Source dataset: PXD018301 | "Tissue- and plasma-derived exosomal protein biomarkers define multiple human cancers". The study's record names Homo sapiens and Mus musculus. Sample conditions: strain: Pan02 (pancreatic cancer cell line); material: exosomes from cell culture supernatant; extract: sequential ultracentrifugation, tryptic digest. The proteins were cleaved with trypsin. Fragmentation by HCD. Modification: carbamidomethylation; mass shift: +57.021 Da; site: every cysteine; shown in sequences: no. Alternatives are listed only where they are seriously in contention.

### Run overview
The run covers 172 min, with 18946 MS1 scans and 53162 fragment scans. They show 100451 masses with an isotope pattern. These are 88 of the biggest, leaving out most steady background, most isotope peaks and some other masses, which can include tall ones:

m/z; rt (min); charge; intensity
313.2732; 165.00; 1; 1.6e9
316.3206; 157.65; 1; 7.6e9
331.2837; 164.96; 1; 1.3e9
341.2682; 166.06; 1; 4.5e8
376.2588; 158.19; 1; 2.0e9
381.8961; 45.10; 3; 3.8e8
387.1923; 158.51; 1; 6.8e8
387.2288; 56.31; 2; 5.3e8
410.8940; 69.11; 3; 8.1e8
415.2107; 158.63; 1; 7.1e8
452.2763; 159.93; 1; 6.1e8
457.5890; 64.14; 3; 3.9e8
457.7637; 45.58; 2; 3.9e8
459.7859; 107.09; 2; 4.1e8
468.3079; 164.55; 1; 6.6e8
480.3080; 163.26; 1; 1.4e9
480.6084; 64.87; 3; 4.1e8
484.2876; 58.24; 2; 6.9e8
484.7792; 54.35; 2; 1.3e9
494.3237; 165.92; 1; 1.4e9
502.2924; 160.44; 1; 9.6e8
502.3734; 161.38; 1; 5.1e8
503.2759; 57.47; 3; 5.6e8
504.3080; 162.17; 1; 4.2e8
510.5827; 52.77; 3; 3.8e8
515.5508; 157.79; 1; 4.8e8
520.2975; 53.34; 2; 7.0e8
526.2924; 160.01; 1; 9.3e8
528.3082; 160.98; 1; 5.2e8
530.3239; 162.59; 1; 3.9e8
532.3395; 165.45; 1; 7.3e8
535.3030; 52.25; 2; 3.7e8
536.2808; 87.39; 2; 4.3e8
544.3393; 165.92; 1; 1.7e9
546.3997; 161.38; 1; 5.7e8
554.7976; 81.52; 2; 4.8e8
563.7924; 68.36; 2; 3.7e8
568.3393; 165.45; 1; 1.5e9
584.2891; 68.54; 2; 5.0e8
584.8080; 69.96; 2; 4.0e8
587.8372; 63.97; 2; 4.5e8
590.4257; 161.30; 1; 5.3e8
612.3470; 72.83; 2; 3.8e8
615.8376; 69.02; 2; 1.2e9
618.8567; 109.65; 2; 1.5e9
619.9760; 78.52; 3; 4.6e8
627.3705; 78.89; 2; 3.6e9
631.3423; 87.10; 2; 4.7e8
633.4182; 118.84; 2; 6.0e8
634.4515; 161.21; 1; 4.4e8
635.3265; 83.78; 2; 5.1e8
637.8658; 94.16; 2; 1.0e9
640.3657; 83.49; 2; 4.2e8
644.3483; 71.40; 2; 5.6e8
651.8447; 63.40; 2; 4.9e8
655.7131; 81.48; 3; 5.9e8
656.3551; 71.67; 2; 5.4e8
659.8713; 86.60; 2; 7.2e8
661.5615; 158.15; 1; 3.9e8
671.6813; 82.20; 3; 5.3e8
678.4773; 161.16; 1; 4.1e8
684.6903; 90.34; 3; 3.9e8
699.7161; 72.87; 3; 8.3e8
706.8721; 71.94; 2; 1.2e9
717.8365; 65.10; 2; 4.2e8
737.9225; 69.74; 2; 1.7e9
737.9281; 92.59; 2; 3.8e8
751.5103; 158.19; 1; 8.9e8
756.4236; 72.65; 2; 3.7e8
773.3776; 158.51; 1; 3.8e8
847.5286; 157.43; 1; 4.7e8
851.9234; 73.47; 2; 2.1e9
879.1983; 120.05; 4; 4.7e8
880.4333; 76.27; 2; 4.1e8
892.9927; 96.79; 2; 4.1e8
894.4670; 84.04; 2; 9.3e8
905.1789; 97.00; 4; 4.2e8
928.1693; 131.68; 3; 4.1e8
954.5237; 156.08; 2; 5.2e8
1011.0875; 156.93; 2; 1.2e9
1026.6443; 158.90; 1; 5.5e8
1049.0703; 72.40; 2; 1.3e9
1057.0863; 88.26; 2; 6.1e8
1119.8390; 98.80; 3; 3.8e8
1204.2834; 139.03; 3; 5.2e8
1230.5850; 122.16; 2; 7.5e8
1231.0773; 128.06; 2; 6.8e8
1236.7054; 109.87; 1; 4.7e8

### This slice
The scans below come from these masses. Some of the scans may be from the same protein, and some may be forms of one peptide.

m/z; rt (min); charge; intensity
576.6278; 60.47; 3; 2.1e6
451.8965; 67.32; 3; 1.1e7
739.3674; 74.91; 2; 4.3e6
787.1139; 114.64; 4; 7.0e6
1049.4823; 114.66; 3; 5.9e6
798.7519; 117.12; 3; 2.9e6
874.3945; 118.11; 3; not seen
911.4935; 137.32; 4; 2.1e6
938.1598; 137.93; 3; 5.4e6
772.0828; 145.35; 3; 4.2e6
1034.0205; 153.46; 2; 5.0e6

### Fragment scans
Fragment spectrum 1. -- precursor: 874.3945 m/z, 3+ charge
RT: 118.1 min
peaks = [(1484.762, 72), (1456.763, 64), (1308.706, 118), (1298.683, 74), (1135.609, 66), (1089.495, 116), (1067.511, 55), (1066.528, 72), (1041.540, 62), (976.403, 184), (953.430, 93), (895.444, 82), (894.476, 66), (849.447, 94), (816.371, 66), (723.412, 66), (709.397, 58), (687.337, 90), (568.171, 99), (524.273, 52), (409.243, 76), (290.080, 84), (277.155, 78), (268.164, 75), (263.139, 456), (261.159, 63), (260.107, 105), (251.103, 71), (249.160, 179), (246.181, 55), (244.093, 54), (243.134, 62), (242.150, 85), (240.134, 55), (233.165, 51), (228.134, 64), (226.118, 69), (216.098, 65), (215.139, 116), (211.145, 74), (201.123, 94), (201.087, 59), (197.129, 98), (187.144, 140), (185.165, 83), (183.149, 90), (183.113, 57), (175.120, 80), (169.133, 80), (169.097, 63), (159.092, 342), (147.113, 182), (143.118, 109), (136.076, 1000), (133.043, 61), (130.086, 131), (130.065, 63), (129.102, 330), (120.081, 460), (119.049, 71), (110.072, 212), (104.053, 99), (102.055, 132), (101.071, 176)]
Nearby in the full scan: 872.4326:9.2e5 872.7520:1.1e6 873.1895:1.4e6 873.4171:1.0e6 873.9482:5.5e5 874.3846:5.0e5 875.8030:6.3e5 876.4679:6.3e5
Interpretation: LYFMHFNLESSYLCEYDYVK (confidence 0.99)
Source protein: Isoform 2 of Mannan-binding lectin serine protease 1 (Masp1, P98064-2) (or a close relative)
Peak identities:
mz,ion
102.055,immonium E
104.053,immonium M
110.072,immonium H
120.081,immonium F
129.102,y1-H2O
130.086,y1-NH3
133.043,immonium C(cam)
136.076,immonium Y
147.113,y1
215.139,LE-CO internal
228.134,NL internal
243.134,LE internal
246.181,y2
249.160,a2
251.103,SY internal
263.139,YV internal
277.155,b2
290.080,CE internal
409.243,y3
524.273,y4
568.171,CEYD internal
687.337,y5
816.371,y6
953.430,b7
976.403,y7
1066.528,b8
1089.495,y8

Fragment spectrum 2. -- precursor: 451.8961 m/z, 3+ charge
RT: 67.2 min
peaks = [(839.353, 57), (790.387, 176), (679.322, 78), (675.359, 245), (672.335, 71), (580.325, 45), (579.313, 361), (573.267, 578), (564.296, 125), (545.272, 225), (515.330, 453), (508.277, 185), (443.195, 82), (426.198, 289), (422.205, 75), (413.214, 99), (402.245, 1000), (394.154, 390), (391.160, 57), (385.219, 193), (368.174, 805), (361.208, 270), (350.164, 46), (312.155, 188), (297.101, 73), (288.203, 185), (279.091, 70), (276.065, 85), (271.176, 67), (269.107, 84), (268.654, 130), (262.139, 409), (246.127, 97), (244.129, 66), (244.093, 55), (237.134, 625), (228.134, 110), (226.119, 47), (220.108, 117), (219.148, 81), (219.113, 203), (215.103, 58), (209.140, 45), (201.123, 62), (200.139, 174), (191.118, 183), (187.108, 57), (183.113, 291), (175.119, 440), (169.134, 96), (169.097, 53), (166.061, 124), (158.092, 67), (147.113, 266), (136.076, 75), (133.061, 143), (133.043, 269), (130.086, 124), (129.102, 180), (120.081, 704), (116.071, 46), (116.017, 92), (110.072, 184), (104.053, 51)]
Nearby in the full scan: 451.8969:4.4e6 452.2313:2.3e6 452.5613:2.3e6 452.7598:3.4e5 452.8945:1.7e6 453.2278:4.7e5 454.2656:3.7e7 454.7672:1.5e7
Interpretation: VHMPVDCINIR (confidence 0.99)
Source protein: Pleckstrin homology domain-containing family B member 2 (Plekhb2, Q9QZC7)
Peak identities:
mz,ion
104.053,immonium M
110.072,immonium H
133.043,immonium C(cam)
158.092,y1-NH3
175.119,y1
209.140,a2
237.134,b2
271.176,y2-NH3
288.203,y2
312.155,PVD internal
350.164,b3-H2O
368.174,b3
385.219,y3-NH3
402.245,y3
443.195,MPVD internal
515.330,y4
564.296,b5
675.359,y5
679.322,b6
790.387,y6
839.353,b7

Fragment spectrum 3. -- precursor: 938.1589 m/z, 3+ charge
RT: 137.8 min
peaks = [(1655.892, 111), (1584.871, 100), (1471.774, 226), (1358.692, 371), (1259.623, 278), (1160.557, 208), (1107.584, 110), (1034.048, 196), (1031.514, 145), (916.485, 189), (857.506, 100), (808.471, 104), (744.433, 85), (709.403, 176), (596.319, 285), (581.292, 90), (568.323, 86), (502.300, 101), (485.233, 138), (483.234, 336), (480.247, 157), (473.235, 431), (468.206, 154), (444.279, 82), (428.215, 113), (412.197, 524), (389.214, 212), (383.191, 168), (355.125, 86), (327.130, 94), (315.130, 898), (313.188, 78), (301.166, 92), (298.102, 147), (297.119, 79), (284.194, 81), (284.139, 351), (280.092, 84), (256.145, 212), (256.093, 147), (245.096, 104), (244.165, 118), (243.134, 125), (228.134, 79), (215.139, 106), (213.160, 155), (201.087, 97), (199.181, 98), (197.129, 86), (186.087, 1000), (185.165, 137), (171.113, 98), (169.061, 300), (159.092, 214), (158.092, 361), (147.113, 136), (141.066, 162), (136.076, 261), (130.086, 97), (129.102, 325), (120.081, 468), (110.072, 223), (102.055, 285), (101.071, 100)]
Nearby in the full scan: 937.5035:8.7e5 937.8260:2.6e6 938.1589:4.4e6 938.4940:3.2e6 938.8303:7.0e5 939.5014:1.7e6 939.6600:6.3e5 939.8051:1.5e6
Interpretation: NAELGLFPWQALIVVEDTSRVPNDK via the M+1 peak (confidence 0.99)
Source protein: Isoform 2 of Mannan-binding lectin serine protease 1 (Masp1, P98064-2) (or a close relative)
Peak identities:
mz,ion
101.071,immonium Q
102.055,immonium E
120.081,immonium F
129.102,y1-H2O
130.086,y1-NH3
147.113,y1
158.092,a2
159.092,immonium W
169.061,b2-NH3
171.113,LG internal
185.165,IV-CO internal
186.087,b2
197.129,VP internal
201.087,AE internal
213.160,IV internal
215.139,EL-CO internal
243.134,EL internal
256.145,PW-CO internal
284.139,PW internal
297.119,b3-H2O
298.102,b3-NH3
313.188,QAL internal
315.130,b3
327.130,PND internal
412.197,PWQ internal
428.215,b4
468.206,b5-NH3
473.235,y4
483.234,PWQA internal
485.233,b5
581.292,b6-NH3
596.319,PWQAL internal
709.403,PWQALI internal
916.485,y8
1031.514,y9
1034.048,y18(2+)
1107.584,y19(2+)
1160.557,y10
1259.623,y11
1358.692,y12
1471.774,y13
1584.871,y14
1655.892,y15

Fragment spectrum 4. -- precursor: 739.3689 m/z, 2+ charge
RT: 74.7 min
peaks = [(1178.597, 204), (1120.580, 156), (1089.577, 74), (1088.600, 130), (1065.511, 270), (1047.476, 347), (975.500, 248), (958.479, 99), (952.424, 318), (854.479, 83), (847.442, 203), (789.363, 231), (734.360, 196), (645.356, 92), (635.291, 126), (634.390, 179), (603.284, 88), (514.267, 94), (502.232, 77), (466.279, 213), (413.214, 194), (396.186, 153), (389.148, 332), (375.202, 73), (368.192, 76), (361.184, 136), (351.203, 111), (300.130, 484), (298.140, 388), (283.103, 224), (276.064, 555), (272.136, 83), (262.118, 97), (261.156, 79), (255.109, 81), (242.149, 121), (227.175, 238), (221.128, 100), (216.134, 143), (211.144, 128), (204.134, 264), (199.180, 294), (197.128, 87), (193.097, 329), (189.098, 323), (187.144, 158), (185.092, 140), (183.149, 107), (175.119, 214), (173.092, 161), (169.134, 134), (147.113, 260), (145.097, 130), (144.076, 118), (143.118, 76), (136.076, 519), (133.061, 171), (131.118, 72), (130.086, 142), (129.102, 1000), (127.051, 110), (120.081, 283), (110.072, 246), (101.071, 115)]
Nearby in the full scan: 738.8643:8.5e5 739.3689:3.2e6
Interpretation: DCLLQIVCRDGK via the M+1 peak (confidence 0.99)
Source protein: Pleckstrin homology domain-containing family B member 2 (Plekhb2, Q9QZC7)
Peak identities:
mz,ion
101.071,immonium Q
129.102,y1-H2O
130.086,y1-NH3
147.113,y1
204.134,y2
276.064,b2
389.148,b3
502.232,b4
635.291,y5
734.360,y6
847.442,y7
958.479,y8-NH3
975.500,y8

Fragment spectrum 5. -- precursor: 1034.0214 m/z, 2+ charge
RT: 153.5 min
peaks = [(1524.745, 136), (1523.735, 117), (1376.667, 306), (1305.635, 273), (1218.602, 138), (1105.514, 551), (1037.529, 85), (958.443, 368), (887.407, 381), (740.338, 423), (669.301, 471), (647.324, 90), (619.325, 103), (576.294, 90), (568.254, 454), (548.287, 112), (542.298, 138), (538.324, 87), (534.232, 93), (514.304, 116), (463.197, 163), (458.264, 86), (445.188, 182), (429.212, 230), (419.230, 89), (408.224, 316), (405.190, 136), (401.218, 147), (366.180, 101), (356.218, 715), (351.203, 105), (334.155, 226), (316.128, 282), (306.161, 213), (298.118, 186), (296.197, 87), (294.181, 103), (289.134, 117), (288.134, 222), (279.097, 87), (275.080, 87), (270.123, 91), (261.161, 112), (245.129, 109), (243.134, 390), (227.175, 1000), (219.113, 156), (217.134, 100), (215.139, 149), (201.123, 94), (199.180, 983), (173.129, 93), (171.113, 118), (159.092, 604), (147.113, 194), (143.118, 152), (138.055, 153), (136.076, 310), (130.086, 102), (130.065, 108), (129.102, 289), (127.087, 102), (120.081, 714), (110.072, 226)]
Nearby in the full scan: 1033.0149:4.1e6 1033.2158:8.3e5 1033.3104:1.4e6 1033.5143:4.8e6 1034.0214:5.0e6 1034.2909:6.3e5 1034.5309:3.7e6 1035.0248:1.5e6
Interpretation: ILEWFASIFAFATCGGFK via the M+2 peak (confidence 0.99)
Source protein: Synaptophysin-like protein 1 (Sypl1, O09117)
Peak identities:
mz,ion
120.081,immonium F
129.102,y1-H2O
130.086,y1-NH3
147.113,y1
159.092,immonium W
173.129,SI-CO internal
199.180,a2
201.123,SI internal
215.139,LE-CO internal
219.113,FA internal
227.175,b2
243.134,LE internal
261.161,IF internal
275.080,CGG internal
288.134,EW-CO internal
294.181,y2
298.118,EW-H2O internal
306.161,WF-CO internal
316.128,EW internal
334.155,WF internal
351.203,y3
356.218,b3
366.180,FAF internal
405.190,WFA internal
408.224,y4
419.230,FASI internal
429.212,LEW internal
445.188,EWF-H2O internal
463.197,EWF internal
514.304,a4
534.232,EWFA internal
542.298,b4
568.254,y5
669.301,y6
740.338,y7
887.407,y8
958.443,y9
1105.514,y10
1218.602,y11
1305.635,y12
1376.667,y13
1523.735,y14
1524.745,y14 isotope

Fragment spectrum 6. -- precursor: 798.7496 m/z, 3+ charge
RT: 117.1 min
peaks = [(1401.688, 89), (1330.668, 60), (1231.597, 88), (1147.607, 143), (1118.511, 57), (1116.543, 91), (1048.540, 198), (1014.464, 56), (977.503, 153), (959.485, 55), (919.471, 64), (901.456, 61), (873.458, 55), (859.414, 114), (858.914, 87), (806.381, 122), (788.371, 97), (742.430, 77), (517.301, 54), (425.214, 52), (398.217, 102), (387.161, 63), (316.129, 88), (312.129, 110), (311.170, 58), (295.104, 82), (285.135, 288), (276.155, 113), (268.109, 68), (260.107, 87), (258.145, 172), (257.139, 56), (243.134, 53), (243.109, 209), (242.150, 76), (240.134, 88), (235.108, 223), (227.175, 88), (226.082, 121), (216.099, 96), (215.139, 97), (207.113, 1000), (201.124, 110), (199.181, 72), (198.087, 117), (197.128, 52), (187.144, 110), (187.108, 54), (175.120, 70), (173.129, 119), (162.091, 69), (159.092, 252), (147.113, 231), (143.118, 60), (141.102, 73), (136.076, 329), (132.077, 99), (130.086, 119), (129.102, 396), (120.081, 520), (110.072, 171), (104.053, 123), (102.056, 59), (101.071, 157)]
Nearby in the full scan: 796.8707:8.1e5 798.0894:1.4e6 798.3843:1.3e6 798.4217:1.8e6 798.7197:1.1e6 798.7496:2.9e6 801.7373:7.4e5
Interpretation: FHLGSYTIQSIVAGSTHLFSTK (confidence 0.90)
Source protein: Leucyl-cystinyl aminopeptidase (Lnpep, Q8C129)
Peak identities:
mz,ion
101.071,immonium Q
110.072,immonium H
120.081,immonium F
129.102,y1-H2O
130.086,y1-NH3
136.076,immonium Y
147.113,y1
159.092,y3-H2O(2+)
198.087,AGS-H2O internal
216.099,AGS internal
240.134,LGS-H2O internal
257.139,a2
258.145,LGS internal
285.135,b2
398.217,b3
788.371,b7-H2O
806.381,b7
901.456,b8-H2O
919.471,b8
959.485,y9-H2O
977.503,y9
1048.540,y10
1116.543,b10-H2O
1147.607,y11

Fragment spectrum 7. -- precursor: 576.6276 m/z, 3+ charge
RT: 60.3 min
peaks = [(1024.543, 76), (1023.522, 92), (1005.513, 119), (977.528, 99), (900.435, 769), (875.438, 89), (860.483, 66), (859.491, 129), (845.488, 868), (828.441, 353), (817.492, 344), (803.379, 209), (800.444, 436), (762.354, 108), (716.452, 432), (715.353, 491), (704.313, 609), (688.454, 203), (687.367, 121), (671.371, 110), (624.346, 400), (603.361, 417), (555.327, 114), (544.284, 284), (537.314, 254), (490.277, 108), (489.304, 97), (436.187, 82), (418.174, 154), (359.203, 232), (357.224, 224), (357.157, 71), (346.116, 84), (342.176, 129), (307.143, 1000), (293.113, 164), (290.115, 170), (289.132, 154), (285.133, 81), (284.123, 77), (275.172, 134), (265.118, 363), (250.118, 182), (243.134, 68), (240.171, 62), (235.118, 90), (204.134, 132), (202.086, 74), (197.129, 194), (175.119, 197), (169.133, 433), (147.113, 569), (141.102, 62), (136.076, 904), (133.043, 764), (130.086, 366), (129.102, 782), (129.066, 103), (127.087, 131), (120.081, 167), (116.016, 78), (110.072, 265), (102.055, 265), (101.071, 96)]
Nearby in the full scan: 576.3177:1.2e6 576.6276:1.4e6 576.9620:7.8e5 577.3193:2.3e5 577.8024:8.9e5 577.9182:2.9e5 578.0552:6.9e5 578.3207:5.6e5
Interpretation: RSLPTCLPVCGQPSR (confidence 0.99)
Source protein: Isoform 2 of Mannan-binding lectin serine protease 1 (Masp1, P98064-2) (or a close relative)
Peak identities:
mz,ion
101.071,immonium Q
133.043,immonium C(cam)
175.119,y1
342.176,y3-NH3
346.116,CGQ internal
357.157,PVC internal
357.224,b3
359.203,y3
537.314,b5-H2O
544.284,y5
555.327,b5
704.313,y6
715.353,b6
800.444,a7
803.379,y7
828.441,b7
900.435,y8

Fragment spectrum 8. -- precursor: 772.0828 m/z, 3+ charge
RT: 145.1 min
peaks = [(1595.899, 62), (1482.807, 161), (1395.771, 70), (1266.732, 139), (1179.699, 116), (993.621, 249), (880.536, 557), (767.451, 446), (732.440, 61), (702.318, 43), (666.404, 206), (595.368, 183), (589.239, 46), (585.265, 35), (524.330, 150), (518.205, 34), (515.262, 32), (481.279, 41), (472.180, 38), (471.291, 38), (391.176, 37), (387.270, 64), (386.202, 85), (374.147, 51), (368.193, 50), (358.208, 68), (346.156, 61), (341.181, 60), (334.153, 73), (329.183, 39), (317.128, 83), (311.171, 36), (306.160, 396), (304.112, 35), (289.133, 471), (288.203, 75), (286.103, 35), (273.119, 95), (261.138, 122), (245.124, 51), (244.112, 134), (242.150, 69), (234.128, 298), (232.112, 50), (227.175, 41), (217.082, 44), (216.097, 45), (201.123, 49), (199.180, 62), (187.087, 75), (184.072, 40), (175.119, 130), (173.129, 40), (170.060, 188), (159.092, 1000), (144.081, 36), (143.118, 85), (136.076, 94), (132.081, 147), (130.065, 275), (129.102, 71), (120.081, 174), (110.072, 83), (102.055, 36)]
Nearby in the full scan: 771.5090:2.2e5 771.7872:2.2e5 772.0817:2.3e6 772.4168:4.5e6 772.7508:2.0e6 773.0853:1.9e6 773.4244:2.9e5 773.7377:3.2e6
Interpretation: WFGSGALLSESWILTAAHVLR (confidence 0.99)
Source protein: Isoform 2 of Mannan-binding lectin serine protease 1 (Masp1, P98064-2) (or a close relative)
Peak identities:
mz,ion
102.055,immonium E
110.072,immonium H
120.081,immonium F
159.092,immonium W
173.129,LS-CO internal
175.119,y1
199.180,LL-CO internal
201.123,LS internal
216.097,SGA internal
217.082,SE internal
227.175,LL internal
242.150,GAL internal
273.119,GSGA internal
286.103,SES-H2O internal
288.203,y2
304.112,SES internal
306.160,a2
329.183,SGAL internal
334.153,b2
387.270,y3
391.176,b3
524.330,y4
595.368,y5
666.404,y6
767.451,y7
880.536,y8
993.621,y9
1179.699,y10
1266.732,y11
1395.771,y12
1482.807,y13
1595.899,y14

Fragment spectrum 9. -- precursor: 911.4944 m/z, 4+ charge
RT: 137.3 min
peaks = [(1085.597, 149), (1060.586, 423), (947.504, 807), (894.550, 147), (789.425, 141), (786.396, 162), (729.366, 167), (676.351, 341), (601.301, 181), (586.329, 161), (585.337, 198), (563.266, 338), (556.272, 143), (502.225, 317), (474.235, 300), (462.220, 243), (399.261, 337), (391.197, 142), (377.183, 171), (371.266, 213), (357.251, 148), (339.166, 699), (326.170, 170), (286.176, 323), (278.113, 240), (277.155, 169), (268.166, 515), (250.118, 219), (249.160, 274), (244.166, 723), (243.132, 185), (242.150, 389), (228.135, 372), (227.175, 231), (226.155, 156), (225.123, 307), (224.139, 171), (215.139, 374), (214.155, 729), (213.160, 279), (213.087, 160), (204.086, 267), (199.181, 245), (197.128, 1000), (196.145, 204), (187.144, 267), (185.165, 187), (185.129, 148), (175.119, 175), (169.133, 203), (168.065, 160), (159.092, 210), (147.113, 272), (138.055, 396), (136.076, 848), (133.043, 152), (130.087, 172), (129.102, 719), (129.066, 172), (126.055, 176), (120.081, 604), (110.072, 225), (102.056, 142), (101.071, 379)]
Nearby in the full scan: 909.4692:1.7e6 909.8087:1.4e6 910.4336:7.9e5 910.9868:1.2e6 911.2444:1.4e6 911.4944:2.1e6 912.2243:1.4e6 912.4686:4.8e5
Interpretation: QLNYVQLEIDIKNETIILANTENTELRDLPK via the M+2 peak (confidence 0.55); or other (confidence 0.45)
Source protein: Twinfilin-1 (Twf1, Q91YR1), if the peptide is right
Peak identities:
mz,ion
101.071,a1
102.056,immonium E
129.102,y1-H2O
130.087,y1-NH3
136.076,immonium Y
147.113,y1
214.155,a2
224.139,b2-H2O
225.123,b2-NH3
226.155,y2-H2O
242.150,b2
244.166,y2
326.170,DLP internal
339.166,b3-NH3
357.251,y3
377.183,NYV internal
391.197,LNY internal
502.225,b4-NH3
601.301,b5-NH3
1085.597,y9

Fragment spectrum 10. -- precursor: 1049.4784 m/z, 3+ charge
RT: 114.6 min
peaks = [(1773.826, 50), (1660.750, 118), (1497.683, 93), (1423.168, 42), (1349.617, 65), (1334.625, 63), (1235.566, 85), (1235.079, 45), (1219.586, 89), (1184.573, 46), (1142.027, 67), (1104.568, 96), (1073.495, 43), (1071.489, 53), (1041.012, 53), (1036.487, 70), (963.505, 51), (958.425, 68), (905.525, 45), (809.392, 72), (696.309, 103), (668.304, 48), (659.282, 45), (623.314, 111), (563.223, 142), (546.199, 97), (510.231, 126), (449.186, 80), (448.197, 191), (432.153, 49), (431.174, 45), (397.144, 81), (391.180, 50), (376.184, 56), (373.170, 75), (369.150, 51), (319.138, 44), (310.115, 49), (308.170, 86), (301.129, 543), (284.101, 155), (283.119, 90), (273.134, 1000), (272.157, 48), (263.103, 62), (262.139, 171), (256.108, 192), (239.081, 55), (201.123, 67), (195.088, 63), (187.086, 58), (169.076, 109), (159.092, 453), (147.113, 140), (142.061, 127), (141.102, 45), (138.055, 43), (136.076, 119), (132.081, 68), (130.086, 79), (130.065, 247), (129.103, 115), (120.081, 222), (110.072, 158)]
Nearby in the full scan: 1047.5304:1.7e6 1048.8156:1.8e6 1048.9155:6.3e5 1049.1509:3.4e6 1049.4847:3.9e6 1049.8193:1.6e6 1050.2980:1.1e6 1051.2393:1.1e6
Interpretation: NWFDLWSDGHLIYYDDQTRQSIEDK via the M+2 peak (confidence 0.99)
Source protein: Pleckstrin homology domain-containing family B member 2 (Plekhb2, Q9QZC7)
Peak identities:
mz,ion
110.072,immonium H
120.081,immonium F
129.103,y1-H2O
130.086,y1-NH3
136.076,immonium Y
147.113,y1
159.092,immonium W
187.086,y3-H2O(2+)
195.088,GH internal
201.123,SI internal
262.139,y2
263.103,FD internal
273.134,a2
283.119,b2-H2O
284.101,b2-NH3
301.129,b2
308.170,GHL internal
310.115,DGH internal
373.170,y3-H2O
376.184,FDL internal
391.180,y3
397.144,SDGH internal
431.174,b3-NH3
448.197,b3
546.199,b4-NH3
563.223,b4
659.282,b5-NH3
1041.012,y17(2+)
1104.568,y9
1142.027,y19(2+)
1219.586,y10
1235.079,y20(2+)
1334.625,y11
1497.683,y12
1660.750,y13
1773.826,y14

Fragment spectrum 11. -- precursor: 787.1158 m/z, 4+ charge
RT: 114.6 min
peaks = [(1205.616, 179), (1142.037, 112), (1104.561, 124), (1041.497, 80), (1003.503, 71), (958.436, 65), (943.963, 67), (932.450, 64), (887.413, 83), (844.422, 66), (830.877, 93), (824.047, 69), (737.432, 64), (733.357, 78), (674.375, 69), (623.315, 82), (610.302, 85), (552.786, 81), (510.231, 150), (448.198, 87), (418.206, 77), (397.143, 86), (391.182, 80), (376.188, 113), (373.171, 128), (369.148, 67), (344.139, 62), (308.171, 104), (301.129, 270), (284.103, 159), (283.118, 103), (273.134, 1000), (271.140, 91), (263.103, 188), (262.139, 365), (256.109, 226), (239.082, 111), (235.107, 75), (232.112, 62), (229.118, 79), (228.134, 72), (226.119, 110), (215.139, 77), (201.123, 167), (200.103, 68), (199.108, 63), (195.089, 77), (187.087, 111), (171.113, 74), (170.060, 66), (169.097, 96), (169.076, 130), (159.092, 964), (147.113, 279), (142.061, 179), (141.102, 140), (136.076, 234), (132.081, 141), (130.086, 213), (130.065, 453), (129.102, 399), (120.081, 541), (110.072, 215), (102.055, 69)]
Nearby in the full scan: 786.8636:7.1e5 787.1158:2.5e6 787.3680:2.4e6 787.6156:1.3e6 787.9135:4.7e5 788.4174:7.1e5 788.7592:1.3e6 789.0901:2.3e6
Interpretation: NWFDLWSDGHLIYYDDQTRQSIEDK via the M+1 peak (confidence 0.90)
Source protein: Pleckstrin homology domain-containing family B member 2 (Plekhb2, Q9QZC7)
Peak identities:
mz,ion
102.055,immonium E
110.072,immonium H
120.081,immonium F
129.102,y1-H2O
130.086,y1-NH3
136.076,immonium Y
147.113,y1
159.092,immonium W
187.087,y3-H2O(2+)
195.089,GH internal
201.123,SI internal
229.118,DL internal
235.107,FD-CO internal
262.139,y2
263.103,FD internal
273.134,a2
283.118,b2-H2O
284.103,b2-NH3
301.129,b2
308.171,GHL internal
373.171,y3-H2O
376.188,FDL internal
391.182,y3
397.143,SDGH internal
448.198,b3
552.786,y9(2+)
610.302,y10(2+)
830.877,y13(2+)
887.413,y14(2+)
943.963,y15(2+)
1104.561,y9
1142.037,y19(2+)

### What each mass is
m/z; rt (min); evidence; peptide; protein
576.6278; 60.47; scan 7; RSLPTCLPVCGQPSR; Masp1 (or a close relative)
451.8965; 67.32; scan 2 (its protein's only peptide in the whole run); VHMPVDCINIR; Plekhb2 (rests on one peptide)
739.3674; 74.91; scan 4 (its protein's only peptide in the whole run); DCLLQIVCRDGK via the M+1 peak; Plekhb2 (rests on one peptide)
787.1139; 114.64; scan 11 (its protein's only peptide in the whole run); NWFDLWSDGHLIYYDDQTRQSIEDK via the M+1 peak; Plekhb2 (rests on one peptide)
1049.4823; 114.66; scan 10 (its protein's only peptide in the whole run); NWFDLWSDGHLIYYDDQTRQSIEDK via the M+2 peak; Plekhb2 (rests on one peptide)
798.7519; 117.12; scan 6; FHLGSYTIQSIVAGSTHLFSTK; Lnpep
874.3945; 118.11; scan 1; LYFMHFNLESSYLCEYDYVK; Masp1 (or a close relative)
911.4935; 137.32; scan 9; QLNYVQLEIDIKNETIILANTENTELRDLPK via the M+2 peak (uncertain); Twf1, if the peptide is right
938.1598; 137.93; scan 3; NAELGLFPWQALIVVEDTSRVPNDK via the M+1 peak; Masp1 (or a close relative)
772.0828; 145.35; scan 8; WFGSGALLSESWILTAAHVLR; Masp1 (or a close relative)
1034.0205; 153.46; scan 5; ILEWFASIFAFATCGGFK via the M+2 peak; Sypl1

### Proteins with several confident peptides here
- Scans 1, 3, 7 and 8: 4 peptides of Isoform 2 of Mannan-binding lectin serine protease 1 (Masp1, P98064-2). These scans cover residues 65-84, 432-446 and 460-505 of its 733 residues. Each could also come from a close relative.
- Scans 2, 4, 10 and 11: 3 peptides of Pleckstrin homology domain-containing family B member 2 (Plekhb2, Q9QZC7). These scans cover residues 22-57 and 74-85 of its 221 residues.